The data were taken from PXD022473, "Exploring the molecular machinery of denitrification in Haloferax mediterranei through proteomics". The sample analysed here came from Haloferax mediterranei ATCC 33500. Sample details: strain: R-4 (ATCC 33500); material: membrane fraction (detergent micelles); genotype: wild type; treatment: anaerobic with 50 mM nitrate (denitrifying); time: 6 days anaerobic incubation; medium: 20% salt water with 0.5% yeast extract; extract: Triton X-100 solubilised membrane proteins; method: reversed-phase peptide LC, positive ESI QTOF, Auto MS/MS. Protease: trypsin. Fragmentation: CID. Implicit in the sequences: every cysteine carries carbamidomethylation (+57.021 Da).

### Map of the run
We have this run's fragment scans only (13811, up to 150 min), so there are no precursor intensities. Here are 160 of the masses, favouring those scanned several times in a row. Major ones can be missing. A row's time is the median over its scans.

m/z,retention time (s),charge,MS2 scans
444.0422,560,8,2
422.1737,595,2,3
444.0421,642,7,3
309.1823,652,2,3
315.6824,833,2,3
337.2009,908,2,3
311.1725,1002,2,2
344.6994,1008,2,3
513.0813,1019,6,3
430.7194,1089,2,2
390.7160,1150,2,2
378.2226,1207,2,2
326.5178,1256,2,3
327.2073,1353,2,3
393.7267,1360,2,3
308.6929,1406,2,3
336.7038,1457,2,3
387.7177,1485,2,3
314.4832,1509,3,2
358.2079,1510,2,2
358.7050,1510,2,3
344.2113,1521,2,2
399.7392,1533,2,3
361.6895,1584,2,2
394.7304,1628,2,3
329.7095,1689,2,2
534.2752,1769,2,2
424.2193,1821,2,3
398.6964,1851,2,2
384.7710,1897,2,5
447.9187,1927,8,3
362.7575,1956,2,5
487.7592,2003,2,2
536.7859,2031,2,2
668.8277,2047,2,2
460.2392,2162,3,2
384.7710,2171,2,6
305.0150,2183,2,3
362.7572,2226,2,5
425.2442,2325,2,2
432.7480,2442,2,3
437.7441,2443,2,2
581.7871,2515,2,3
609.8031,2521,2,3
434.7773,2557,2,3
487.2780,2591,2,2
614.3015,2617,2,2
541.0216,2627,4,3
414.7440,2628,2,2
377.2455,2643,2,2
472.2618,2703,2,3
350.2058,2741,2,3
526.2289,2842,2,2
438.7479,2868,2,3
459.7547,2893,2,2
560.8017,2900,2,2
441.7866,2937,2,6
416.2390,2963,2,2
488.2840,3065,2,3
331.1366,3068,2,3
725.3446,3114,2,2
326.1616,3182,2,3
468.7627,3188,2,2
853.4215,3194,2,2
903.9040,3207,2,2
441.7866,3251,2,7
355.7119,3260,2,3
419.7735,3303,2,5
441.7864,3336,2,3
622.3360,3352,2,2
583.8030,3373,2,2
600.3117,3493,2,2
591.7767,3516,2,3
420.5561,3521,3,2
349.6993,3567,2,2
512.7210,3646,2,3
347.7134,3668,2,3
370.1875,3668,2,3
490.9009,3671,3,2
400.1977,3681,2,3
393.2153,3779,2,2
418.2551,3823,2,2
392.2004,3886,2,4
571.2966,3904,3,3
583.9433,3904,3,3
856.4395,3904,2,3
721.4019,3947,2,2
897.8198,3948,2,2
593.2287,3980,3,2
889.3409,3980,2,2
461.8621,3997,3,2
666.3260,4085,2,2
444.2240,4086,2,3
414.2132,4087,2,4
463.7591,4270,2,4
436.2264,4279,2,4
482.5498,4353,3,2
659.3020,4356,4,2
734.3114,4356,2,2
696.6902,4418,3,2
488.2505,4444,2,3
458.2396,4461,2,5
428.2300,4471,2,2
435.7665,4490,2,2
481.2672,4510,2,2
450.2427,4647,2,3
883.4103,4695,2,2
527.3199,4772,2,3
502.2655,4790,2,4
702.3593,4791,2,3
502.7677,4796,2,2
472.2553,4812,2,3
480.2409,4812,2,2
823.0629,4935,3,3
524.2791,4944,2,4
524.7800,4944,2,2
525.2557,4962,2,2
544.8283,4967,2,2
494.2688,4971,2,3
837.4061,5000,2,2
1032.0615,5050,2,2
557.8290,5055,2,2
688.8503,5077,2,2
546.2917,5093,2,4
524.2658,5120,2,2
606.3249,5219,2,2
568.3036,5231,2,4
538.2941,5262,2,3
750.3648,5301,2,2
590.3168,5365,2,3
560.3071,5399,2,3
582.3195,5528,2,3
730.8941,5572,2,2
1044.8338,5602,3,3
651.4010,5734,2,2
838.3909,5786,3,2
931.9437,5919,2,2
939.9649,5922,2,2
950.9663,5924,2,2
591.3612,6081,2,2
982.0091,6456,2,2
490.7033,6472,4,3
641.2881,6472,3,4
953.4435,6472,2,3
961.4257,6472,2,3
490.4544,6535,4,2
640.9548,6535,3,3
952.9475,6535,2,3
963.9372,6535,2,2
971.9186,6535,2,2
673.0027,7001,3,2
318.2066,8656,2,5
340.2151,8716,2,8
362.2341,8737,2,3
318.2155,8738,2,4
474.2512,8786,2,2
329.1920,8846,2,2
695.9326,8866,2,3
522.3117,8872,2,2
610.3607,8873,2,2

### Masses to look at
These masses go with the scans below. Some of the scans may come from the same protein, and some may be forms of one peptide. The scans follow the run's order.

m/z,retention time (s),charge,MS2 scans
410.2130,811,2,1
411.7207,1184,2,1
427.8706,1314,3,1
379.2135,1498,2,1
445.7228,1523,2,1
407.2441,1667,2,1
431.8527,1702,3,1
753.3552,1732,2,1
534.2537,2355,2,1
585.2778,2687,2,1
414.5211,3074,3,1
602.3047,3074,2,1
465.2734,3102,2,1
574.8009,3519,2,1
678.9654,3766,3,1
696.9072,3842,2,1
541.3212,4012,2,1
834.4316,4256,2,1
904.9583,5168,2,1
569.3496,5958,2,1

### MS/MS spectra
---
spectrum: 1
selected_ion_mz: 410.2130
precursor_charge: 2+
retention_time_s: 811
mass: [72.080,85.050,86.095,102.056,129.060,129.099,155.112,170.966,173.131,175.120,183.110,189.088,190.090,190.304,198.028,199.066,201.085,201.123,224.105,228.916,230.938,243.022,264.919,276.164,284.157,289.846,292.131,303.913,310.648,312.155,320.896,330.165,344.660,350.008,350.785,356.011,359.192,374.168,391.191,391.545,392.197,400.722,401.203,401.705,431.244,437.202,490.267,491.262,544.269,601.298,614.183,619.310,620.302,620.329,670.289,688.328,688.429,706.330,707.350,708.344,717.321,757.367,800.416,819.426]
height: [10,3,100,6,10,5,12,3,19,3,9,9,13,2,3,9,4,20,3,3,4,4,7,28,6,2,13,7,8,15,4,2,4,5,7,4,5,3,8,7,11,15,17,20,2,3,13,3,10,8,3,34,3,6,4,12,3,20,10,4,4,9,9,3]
Assignments: y1+ at 175.120 | y2+ at 276.164 | y3+ at 391.191 | y4+ at 490.267 | y5+ at 619.310 | y6+ at 706.330 | b2+ at 201.123 | b3+ at 330.165 | b5+ at 544.269 | y3-NH3+ at 374.168 | y5-H2O+ at 601.298 | y6-H2O+ at 688.328 | b2-H2O+ at 183.110 | b3-H2O+ at 312.155 | a2+ at 173.131 | prec-H2O++ at 401.203 | prec-NH3++ at 401.705 | immonium V at 72.080 | immonium L/I at 86.095 | immonium E at 102.056
ID: LSEVDTR 0.99
From: Succinate--CoA ligase [ADP-forming] subunit alpha (sucD, I3R7E4)

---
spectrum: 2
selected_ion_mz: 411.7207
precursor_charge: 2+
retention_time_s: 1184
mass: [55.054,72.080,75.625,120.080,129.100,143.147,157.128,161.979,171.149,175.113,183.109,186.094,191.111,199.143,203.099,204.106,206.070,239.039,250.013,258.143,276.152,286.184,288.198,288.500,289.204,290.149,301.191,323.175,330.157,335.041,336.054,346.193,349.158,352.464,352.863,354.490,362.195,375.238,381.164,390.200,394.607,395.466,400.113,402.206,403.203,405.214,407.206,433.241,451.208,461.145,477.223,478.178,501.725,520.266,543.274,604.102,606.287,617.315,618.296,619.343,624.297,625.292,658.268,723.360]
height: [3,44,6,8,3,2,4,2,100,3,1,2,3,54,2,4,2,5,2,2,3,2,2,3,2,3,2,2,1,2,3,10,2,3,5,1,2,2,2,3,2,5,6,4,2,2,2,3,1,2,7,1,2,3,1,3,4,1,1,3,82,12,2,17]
Assignments: y2+ at 276.152 | y3+ at 390.200 | y4+ at 477.223 | y5+ at 624.297 | y6+ at 723.360 | b2+ at 199.143 | b4+ at 433.241 | y1-H2O+ at 129.100 | y2-H2O+ at 258.143 | y5-H2O+ at 606.287 | a2+ at 171.149 | prec-NH3++ at 403.203 | immonium V at 72.080 | immonium F at 120.080
ID: VVFSNEK 0.98
From: 4Fe-4S dicluster domain-containing protein (hdrD, I3R150)

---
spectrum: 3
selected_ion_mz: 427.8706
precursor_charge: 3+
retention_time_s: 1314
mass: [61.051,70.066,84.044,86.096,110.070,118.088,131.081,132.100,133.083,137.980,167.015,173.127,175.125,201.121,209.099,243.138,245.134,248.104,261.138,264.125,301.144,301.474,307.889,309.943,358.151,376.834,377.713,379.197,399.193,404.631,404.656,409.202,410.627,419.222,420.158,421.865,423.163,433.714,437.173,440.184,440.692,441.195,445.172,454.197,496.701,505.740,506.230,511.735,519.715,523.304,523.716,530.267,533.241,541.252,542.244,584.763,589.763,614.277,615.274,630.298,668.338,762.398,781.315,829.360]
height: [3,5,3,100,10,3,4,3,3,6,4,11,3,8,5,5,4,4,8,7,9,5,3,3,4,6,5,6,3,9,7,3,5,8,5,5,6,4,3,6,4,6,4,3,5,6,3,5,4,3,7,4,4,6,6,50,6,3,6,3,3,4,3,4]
Assignments: y1+ at 132.100 | y5+ at 614.277 | y9++ at 505.740 | y10++ at 541.252 | y11++ at 584.763 | b2+ at 201.121 | b7+ at 668.338 | b8++ at 399.193 | y2-H2O+ at 243.138 | a2+ at 173.127 | prec-H2O+++ at 421.865 | immonium E-H2O at 84.044 | immonium L/I at 86.096 | immonium H at 110.070
ID: ISAHGTTESHEL 0.98
From: Lipoprotein (HFX_5049, I3R9H6)

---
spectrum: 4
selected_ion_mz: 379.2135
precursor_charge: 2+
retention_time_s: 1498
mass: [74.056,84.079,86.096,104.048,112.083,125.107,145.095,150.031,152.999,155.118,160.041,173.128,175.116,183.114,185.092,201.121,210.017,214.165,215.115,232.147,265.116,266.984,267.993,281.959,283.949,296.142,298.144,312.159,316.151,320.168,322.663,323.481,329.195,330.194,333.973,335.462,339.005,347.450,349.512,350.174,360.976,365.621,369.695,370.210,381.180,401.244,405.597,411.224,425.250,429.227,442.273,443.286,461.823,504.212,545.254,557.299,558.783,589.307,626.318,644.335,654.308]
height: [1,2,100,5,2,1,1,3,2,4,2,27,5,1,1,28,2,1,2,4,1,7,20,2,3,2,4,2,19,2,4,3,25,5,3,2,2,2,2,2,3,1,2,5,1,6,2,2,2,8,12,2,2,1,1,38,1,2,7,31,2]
Assignments: y1+ at 175.116 | y3+ at 329.195 | y4+ at 442.273 | y5+ at 557.299 | y6+ at 644.335 | y6++ at 322.663 | b2+ at 201.121 | b3+ at 316.151 | b4+ at 429.227 | y2-NH3+ at 215.115 | y3-NH3+ at 312.159 | y4-NH3+ at 425.250 | y6-H2O+ at 626.318 | b2-H2O+ at 183.114 | b3-H2O+ at 298.144 | b4-H2O+ at 411.224 | a2+ at 173.128 | prec-H2O++ at 370.210 | immonium L/I at 86.096
ID: LSDLPGR 0.98
From: 4Fe-4S dicluster domain-containing protein (hdrD, I3R150)

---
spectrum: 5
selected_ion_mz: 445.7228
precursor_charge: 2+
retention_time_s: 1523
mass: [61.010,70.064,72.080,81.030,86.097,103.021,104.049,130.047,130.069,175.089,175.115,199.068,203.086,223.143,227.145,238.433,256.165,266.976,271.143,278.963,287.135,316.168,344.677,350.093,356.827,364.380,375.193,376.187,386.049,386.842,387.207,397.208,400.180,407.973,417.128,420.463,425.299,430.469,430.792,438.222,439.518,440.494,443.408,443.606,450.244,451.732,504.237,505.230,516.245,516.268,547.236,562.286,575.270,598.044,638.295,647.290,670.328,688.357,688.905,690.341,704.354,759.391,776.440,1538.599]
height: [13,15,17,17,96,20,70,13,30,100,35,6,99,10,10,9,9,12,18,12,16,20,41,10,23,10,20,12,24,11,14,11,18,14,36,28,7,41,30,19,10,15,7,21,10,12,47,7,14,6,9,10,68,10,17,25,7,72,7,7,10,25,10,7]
Assignments: y1+ at 175.115 | y3+ at 375.193 | y4+ at 504.237 | y5+ at 575.270 | y6+ at 688.357 | y6++ at 344.677 | y7+ at 759.391 | b2+ at 203.086 | b3+ at 316.168 | b4+ at 387.207 | b5+ at 516.245 | y2-NH3+ at 287.135 | a2+ at 175.089 | internal-AIA at 256.165 | immonium L/I at 86.097 | immonium M at 104.049
ID: MAIAEAER 0.99
From: Anion-transporting ATPase (tpa06, I3RAB7)

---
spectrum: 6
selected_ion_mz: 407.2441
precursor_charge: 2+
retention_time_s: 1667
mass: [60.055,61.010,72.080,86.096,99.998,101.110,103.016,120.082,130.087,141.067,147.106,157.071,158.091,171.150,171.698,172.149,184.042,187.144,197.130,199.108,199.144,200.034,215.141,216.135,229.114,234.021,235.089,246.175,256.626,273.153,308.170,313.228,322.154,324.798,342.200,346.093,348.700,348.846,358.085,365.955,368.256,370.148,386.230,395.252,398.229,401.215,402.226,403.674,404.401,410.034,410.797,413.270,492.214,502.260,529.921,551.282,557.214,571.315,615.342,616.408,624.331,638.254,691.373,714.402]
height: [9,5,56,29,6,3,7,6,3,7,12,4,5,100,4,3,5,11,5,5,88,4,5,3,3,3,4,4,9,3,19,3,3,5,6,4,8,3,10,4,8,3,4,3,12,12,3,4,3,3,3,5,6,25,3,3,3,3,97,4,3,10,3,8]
Assignments: y3+ at 401.215 | y4+ at 502.260 | y5+ at 615.342 | y5++ at 308.170 | y6+ at 714.402 | b2+ at 199.144 | b4+ at 413.270 | y1-NH3+ at 158.091 | y6-H2O++ at 348.700 | a2+ at 171.150 | internal-TP at 199.108 | immonium V at 72.080 | immonium L/I at 86.096
ID: VVLTPER 0.90
From: Anion-transporting ATPase (tpa06, I3RAB7)

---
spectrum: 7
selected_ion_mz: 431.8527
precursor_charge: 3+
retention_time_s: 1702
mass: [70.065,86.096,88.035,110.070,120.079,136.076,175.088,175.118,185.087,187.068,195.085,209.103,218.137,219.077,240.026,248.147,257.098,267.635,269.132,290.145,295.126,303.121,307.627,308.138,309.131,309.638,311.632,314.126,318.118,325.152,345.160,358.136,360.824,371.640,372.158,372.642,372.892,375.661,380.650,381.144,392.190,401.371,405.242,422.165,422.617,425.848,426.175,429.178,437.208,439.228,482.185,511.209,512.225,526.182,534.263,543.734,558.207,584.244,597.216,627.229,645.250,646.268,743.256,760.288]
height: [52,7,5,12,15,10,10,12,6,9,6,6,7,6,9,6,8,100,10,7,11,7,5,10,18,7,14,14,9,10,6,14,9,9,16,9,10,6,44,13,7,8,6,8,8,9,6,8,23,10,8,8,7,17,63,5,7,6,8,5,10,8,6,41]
Assignments: y1+ at 175.118 | y2+ at 290.145 | y3+ at 437.208 | y4+ at 534.263 | y4++ at 267.635 | y5++ at 325.152 | b3+ at 372.158 | b6+ at 645.250 | b7+ at 760.288 | b7++ at 380.650 | b8++ at 429.178 | b6-H2O++ at 314.126 | b7-H2O++ at 371.640 | prec-H2O+++ at 425.848 | prec-NH3+++ at 426.175 | internal-HG at 195.085 | internal-AH at 209.103 | immonium P at 70.065 | immonium H at 110.070 | immonium F at 120.079 | immonium Y at 136.076
ID: YAHGESDPFDR 0.99
From: 4Fe-4S dicluster domain-containing protein (hdrD, I3R150)

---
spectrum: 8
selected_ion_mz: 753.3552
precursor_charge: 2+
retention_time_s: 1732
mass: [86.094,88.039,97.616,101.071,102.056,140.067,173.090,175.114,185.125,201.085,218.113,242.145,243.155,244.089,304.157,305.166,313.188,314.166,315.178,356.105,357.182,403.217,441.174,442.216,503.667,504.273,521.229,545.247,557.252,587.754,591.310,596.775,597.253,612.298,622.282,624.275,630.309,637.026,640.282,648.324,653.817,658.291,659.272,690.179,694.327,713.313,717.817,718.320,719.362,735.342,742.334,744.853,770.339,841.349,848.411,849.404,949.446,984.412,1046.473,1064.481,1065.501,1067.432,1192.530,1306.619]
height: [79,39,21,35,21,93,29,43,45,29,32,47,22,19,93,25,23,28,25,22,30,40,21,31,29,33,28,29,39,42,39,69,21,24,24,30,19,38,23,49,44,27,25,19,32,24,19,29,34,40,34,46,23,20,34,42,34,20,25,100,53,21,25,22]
Assignments: y2+ at 304.157 | y4+ at 504.273 | y5+ at 591.310 | y6+ at 648.324 | y7+ at 719.362 | y8+ at 848.411 | y9+ at 949.446 | y10+ at 1064.481 | y11+ at 1192.530 | y11++ at 596.775 | b2+ at 201.085 | b3+ at 314.166 | b5+ at 557.252 | b6+ at 658.291 | y6-H2O+ at 630.309 | y10-H2O+ at 1046.473 | y11-H2O++ at 587.754 | b6-H2O+ at 640.282 | b8-NH3+ at 841.349 | b10-H2O+ at 984.412 | a1+ at 102.056 | a2+ at 173.090 | prec-NH3++ at 744.853 | internal-AL at 185.125 | internal-QD at 244.089 | immonium L/I at 86.094 | immonium D at 88.039 | immonium Q at 101.071
ID: EALQDTEAGSTVER 0.99
From: 4Fe-4S dicluster domain-containing protein (hdrD, I3R150)

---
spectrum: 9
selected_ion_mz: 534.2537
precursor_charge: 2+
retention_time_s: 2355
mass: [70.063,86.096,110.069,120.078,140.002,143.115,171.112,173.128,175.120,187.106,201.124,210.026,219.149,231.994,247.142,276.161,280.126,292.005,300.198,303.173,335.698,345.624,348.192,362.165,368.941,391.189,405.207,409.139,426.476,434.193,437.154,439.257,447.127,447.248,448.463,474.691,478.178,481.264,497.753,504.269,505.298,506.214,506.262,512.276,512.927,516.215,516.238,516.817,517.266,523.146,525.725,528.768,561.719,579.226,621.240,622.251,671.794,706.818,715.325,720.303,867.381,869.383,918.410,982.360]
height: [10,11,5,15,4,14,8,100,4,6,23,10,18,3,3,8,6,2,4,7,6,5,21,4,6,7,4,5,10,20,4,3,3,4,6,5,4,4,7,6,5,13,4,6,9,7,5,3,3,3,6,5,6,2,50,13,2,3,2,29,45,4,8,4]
Assignments: y1+ at 175.120 | y2+ at 276.161 | y3+ at 391.189 | y4+ at 506.214 | y5+ at 621.240 | y6+ at 720.303 | y7+ at 867.381 | y7++ at 434.193 | b2+ at 201.124 | b3+ at 348.192 | b4+ at 447.248 | a2+ at 173.128 | prec-NH3++ at 525.725 | internal-FV-CO at 219.149 | internal-FV at 247.142 | internal-FVD at 362.165 | immonium L/I at 86.096 | immonium F at 120.078
ID: SIFVDDDTR 0.99
From: Succinate--CoA ligase [ADP-forming] subunit alpha (sucD, I3R7E4)

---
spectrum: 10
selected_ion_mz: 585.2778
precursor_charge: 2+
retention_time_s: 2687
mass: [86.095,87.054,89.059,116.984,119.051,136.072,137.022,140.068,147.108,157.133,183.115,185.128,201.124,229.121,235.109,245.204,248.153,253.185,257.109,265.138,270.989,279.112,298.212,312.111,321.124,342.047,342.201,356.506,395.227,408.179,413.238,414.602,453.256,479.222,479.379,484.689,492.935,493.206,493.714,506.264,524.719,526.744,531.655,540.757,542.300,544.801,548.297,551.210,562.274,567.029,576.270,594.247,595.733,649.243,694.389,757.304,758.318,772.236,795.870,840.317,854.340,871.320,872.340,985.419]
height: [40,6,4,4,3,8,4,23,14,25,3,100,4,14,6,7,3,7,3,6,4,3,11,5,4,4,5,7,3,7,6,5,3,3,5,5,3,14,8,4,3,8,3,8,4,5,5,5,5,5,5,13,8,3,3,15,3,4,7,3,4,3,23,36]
Assignments: y4+ at 479.222 | y5+ at 594.247 | y6+ at 757.304 | y7+ at 872.340 | y8+ at 985.419 | y8++ at 493.206 | b2+ at 185.128 | b3+ at 298.212 | b4+ at 413.238 | y7-H2O+ at 854.340 | y9-H2O++ at 540.757 | b4-H2O+ at 395.227 | a2+ at 157.133 | prec-H2O++ at 576.270 | internal-LLD at 342.201 | immonium L/I at 86.095 | immonium Y at 136.072
ID: ALLDYDACTK 0.99
From: 4Fe-4S dicluster domain-containing protein (hdrD, I3R150)

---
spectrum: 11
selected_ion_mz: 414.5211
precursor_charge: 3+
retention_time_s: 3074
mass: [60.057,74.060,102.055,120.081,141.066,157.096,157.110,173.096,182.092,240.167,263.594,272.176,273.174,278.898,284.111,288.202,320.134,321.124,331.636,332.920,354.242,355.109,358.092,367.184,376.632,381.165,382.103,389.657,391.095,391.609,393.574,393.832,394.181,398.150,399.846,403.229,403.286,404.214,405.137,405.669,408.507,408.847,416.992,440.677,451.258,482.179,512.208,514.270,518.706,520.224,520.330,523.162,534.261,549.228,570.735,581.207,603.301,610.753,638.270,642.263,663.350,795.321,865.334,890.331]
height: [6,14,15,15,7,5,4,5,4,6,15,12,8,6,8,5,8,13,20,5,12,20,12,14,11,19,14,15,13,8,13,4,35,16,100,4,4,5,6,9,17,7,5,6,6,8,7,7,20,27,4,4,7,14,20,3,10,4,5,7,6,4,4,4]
Assignments: none
ID: not identified

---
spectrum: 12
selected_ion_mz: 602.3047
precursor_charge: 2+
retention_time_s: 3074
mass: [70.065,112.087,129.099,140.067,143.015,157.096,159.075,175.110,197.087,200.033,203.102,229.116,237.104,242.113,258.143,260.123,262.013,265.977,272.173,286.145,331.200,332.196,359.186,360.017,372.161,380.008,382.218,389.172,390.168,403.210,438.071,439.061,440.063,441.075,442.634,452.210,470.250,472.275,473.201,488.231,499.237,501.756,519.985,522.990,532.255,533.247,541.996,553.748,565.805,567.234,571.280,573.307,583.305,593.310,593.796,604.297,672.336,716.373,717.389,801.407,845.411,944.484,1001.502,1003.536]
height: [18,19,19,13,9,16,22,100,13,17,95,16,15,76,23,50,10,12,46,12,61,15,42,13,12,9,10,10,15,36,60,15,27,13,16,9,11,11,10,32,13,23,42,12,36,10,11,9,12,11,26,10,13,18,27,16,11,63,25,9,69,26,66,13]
Assignments: y2+ at 272.173 | y3+ at 403.210 | y4+ at 532.255 | y6+ at 716.373 | y7+ at 845.411 | y8+ at 944.484 | y9+ at 1001.502 | b2+ at 203.102 | b3+ at 260.123 | b4+ at 359.186 | b5+ at 488.231 | b8+ at 801.407 | b3-H2O+ at 242.113 | b6-H2O+ at 583.305 | a2+ at 175.110 | prec-NH3++ at 593.796 | internal-GV at 157.096 | internal-TG at 159.075 | internal-VE at 229.116 | internal-TGV at 258.143 | immonium P at 70.065 | immonium R-NH3 at 112.087
ID: TTGVELAEMPR 0.99
From: 4Fe-4S dicluster domain-containing protein (hdrD, I3R150)

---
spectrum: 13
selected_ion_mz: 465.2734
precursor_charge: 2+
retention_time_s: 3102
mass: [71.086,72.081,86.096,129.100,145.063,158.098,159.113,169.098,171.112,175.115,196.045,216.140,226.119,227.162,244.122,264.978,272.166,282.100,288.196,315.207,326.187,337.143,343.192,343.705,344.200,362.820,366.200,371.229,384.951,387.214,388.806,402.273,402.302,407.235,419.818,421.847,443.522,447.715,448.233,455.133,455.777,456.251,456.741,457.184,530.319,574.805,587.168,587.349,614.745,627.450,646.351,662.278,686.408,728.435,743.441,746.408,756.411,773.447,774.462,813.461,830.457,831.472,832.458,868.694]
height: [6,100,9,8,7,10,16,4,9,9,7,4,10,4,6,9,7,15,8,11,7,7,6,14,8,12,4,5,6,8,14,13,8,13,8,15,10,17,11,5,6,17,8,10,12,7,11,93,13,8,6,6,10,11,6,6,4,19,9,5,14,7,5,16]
Assignments: y1+ at 175.115 | y2+ at 288.196 | y4+ at 530.319 | y5+ at 587.349 | y6+ at 686.408 | y6++ at 343.705 | y7+ at 773.447 | y8+ at 830.457 | b3+ at 244.122 | b4+ at 343.192 | y7-NH3+ at 756.411 | b3-H2O+ at 226.119 | a2+ at 129.100 | immonium V at 72.081 | immonium L/I at 86.096
ID: VGSVGELLR 0.99
From: Anion-transporting ATPase (tpa06, I3RAB7)

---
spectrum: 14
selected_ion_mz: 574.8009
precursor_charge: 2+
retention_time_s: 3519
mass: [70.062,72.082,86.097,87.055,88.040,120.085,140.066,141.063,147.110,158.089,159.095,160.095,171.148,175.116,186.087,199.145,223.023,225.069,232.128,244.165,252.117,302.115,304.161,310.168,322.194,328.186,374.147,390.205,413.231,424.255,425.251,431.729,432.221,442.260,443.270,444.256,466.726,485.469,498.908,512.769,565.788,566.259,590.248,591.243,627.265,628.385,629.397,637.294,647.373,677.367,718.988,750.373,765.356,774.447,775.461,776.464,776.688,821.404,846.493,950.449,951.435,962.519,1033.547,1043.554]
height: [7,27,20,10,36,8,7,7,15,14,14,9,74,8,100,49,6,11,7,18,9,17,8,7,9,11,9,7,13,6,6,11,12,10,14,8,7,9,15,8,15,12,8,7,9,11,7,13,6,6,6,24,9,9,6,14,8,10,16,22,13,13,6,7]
Assignments: y1+ at 175.116 | y4+ at 566.259 | y5+ at 637.294 | y6+ at 750.373 | y7+ at 821.404 | y8+ at 950.449 | b2+ at 199.145 | b3+ at 328.186 | y1-NH3+ at 158.089 | y8-H2O++ at 466.726 | a2+ at 171.148 | prec-H2O++ at 565.788 | immonium V at 72.082 | immonium L/I at 86.097 | immonium D at 88.040
ID: VVEALADEFR 0.99
From: Anion-transporting ATPase (tpa06, I3RAB7)

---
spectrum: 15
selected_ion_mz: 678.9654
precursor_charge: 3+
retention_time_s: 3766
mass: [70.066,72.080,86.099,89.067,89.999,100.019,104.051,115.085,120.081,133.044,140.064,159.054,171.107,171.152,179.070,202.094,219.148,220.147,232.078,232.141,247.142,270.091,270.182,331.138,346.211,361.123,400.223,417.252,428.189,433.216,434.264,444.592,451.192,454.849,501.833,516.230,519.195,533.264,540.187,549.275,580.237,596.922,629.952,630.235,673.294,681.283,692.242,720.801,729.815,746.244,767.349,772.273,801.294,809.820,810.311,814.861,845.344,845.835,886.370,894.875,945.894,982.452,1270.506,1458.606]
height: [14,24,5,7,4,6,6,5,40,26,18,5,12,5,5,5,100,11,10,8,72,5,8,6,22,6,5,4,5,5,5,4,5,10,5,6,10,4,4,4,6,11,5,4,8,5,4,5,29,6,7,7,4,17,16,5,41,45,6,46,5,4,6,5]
Assignments: y11++ at 681.283 | y12+ at 1458.606 | y12++ at 729.815 | y13++ at 809.820 | y14++ at 845.344 | y15++ at 894.875 | y15+++ at 596.922 | b2+ at 247.142 | b3+ at 346.211 | b4+ at 417.252 | y12-H2O++ at 720.801 | y15-NH3++ at 886.370 | a2+ at 219.148 | prec-NH3+++ at 673.294 | internal-VVA at 270.182 | immonium P at 70.066 | immonium V at 72.080 | immonium M at 104.051 | immonium F at 120.081 | immonium C(cam) at 133.044
ID: FVVACPMCATMYEDGRK 0.90
From: 4Fe-4S dicluster domain-containing protein (hdrD, I3R150)

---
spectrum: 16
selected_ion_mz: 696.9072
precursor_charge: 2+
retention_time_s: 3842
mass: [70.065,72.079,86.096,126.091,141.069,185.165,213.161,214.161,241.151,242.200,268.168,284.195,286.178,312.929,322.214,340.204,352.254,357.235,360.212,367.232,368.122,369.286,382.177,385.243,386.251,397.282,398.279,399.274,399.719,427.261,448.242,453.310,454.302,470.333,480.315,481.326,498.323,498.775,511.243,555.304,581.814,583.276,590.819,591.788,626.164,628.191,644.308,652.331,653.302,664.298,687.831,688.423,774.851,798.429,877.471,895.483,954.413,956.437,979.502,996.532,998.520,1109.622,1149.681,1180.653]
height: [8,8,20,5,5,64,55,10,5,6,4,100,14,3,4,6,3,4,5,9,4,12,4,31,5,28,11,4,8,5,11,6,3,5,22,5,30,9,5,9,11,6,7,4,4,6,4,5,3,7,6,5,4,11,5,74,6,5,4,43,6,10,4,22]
Assignments: y8+ at 798.429 | y8++ at 399.719 | y9+ at 895.483 | y9++ at 448.242 | y10+ at 996.532 | y10++ at 498.775 | y11+ at 1109.622 | y11++ at 555.304 | y12+ at 1180.653 | y12++ at 590.819 | b2+ at 213.161 | b3+ at 284.195 | b4+ at 397.282 | b5+ at 498.323 | y9-H2O+ at 877.471 | y10-NH3+ at 979.502 | y12-H2O++ at 581.814 | b5-H2O+ at 480.315 | a2+ at 185.165 | a4+ at 369.286 | a5+ at 470.333 | immonium P at 70.065 | immonium V at 72.079 | immonium L/I at 86.096
ID: VIAITPPADGTLPK 0.90
From: Lipoprotein (HFX_5049, I3R9H6)

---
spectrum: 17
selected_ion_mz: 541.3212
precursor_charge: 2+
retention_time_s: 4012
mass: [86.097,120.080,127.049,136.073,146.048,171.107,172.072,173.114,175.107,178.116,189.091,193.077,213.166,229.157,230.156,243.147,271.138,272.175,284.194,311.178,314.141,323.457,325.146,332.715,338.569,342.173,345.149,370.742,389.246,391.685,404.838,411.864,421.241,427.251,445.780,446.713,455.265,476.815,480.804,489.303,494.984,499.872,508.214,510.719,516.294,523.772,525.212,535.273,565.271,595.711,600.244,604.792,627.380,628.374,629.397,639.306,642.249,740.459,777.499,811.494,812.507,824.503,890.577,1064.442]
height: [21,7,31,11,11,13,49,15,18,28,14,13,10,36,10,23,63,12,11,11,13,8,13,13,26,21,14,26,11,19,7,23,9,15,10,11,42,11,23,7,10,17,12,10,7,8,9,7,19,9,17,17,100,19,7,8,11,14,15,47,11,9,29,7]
Assignments: y5+ at 627.380 | y6+ at 740.459 | y6++ at 370.742 | y7+ at 811.494 | b2+ at 172.072 | b3+ at 271.138 | b4+ at 342.173 | b5+ at 455.265 | b4-NH3+ at 325.146 | a3+ at 243.147 | internal-VAL at 284.194 | immonium L/I at 86.097
ID: GNVALPLIER 0.90
From: ABC transporter ATP-binding protein (lolD, I3R6Q1)

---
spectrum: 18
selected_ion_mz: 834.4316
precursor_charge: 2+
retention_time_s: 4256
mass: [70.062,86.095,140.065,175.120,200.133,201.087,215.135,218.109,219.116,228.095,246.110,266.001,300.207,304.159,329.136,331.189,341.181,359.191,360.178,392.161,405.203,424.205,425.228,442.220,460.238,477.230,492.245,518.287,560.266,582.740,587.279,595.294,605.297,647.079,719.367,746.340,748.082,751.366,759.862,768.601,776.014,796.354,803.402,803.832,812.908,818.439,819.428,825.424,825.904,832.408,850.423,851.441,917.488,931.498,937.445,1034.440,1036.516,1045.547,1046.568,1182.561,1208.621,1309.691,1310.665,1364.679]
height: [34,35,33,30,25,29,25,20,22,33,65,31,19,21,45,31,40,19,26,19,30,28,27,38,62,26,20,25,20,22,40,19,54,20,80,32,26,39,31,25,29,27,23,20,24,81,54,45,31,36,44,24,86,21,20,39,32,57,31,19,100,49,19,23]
Assignments: y1+ at 175.120 | y2+ at 304.159 | y3+ at 405.203 | y4+ at 518.287 | y6+ at 719.367 | y7+ at 818.439 | y8+ at 917.488 | y9+ at 1045.547 | y10+ at 1208.621 | y11+ at 1309.691 | b3+ at 246.110 | b4+ at 359.191 | b5+ at 460.238 | b7+ at 751.366 | b8+ at 850.423 | b10+ at 1036.516 | b13+ at 1364.679 | b3-H2O+ at 228.095 | b4-H2O+ at 341.181 | b6-H2O+ at 605.297 | b8-H2O+ at 832.408 | b9-H2O+ at 931.498 | prec-H2O++ at 825.424 | prec-NH3++ at 825.904 | internal-TYQV at 492.245 | immonium L/I at 86.095
ID: SGTLTYQVVSNLTER 0.99
From: Succinate--CoA ligase [ADP-forming] subunit alpha (sucD, I3R7E4)

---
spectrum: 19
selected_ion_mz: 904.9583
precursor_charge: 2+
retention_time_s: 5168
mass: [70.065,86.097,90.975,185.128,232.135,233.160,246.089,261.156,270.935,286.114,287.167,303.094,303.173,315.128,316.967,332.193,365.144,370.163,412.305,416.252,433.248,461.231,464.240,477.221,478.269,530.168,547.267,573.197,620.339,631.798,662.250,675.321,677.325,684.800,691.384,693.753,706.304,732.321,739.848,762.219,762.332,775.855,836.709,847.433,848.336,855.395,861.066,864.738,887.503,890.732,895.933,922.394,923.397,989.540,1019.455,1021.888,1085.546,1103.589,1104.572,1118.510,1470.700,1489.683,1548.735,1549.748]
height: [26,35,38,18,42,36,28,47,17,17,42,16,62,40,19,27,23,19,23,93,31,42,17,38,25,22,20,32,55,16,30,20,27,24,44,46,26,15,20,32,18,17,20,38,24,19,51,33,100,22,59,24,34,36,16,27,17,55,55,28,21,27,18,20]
Assignments: y2+ at 232.135 | y3+ at 303.173 | y4+ at 416.252 | y6+ at 620.339 | y7+ at 691.384 | y9+ at 887.503 | y11+ at 1103.589 | y15+ at 1548.735 | b2+ at 261.156 | b3+ at 332.193 | b4+ at 461.231 | b6+ at 706.304 | b8+ at 922.394 | b9+ at 1019.455 | b10+ at 1118.510 | y11-H2O+ at 1085.546 | b14-NH3+ at 1489.683 | a2+ at 233.160 | prec-H2O++ at 895.933 | internal-AEN at 315.128 | immonium P at 70.065 | immonium L/I at 86.097 | y15+ isotope at 1549.748
ID: FIAENMDTPVAGFIAGR 0.90
From: Succinate--CoA ligase [ADP-forming] subunit alpha (sucD, I3R7E4)

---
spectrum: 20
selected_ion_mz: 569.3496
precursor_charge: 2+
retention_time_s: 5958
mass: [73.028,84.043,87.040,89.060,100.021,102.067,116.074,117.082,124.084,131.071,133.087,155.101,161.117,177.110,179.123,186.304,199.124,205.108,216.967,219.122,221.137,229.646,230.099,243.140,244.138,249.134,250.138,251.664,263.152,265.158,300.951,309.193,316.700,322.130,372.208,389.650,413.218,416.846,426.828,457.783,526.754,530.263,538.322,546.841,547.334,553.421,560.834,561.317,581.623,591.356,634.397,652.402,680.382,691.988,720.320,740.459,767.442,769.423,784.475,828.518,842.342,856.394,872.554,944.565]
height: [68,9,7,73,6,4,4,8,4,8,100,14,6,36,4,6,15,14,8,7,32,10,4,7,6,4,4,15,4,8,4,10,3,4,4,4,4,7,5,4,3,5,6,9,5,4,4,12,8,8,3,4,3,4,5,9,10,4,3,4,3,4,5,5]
Assignments: none
ID: no peptide assigned

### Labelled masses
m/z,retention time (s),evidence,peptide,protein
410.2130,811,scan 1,LSEVDTR,sucD
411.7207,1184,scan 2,VVFSNEK,hdrD
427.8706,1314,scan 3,ISAHGTTESHEL,Lipoprotein (I3R9H6)
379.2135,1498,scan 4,LSDLPGR,hdrD
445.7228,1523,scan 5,MAIAEAER,tpa06
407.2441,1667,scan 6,VVLTPER,tpa06
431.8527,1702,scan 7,YAHGESDPFDR,hdrD
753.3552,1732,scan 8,EALQDTEAGSTVER,hdrD
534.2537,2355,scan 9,SIFVDDDTR,sucD
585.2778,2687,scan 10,ALLDYDACTK,hdrD
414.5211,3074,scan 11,unknown,-
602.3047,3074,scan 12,TTGVELAEMPR,hdrD
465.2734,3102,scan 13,VGSVGELLR,tpa06
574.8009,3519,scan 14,VVEALADEFR,tpa06
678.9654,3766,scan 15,FVVACPMCATMYEDGRK,hdrD
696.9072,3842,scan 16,VIAITPPADGTLPK,Lipoprotein (I3R9H6)
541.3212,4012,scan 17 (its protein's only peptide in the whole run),GNVALPLIER,lolD (rests on one peptide)
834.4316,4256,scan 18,SGTLTYQVVSNLTER,sucD
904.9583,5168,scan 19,FIAENMDTPVAGFIAGR,sucD
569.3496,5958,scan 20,unknown,-

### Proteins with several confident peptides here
- Scans 1, 9, 18 and 19: 4 peptides of Succinate--CoA ligase [ADP-forming] subunit alpha (sucD, I3R7E4). These scans cover residues 2-10, 112-118, 154-168 and 221-237 of its 289 residues.
- Scans 2, 4, 7, 8, 10, 12 and 15: 7 peptides of 4Fe-4S dicluster domain-containing protein (hdrD, I3R150). These scans cover residues 47-64, 71-77, 295-304, 594-604 and 636-666 of its 704 residues.
- Scans 3 and 16: 2 peptides of Lipoprotein (HFX_5049, I3R9H6). These scans cover residues 46-59 and 120-131 of its 131 residues.
- Scans 5, 6, 13 and 14: 4 peptides of Anion-transporting ATPase (tpa06, I3RAB7). These scans cover residues 91-100, 211-219 and 228-242 of its 321 residues.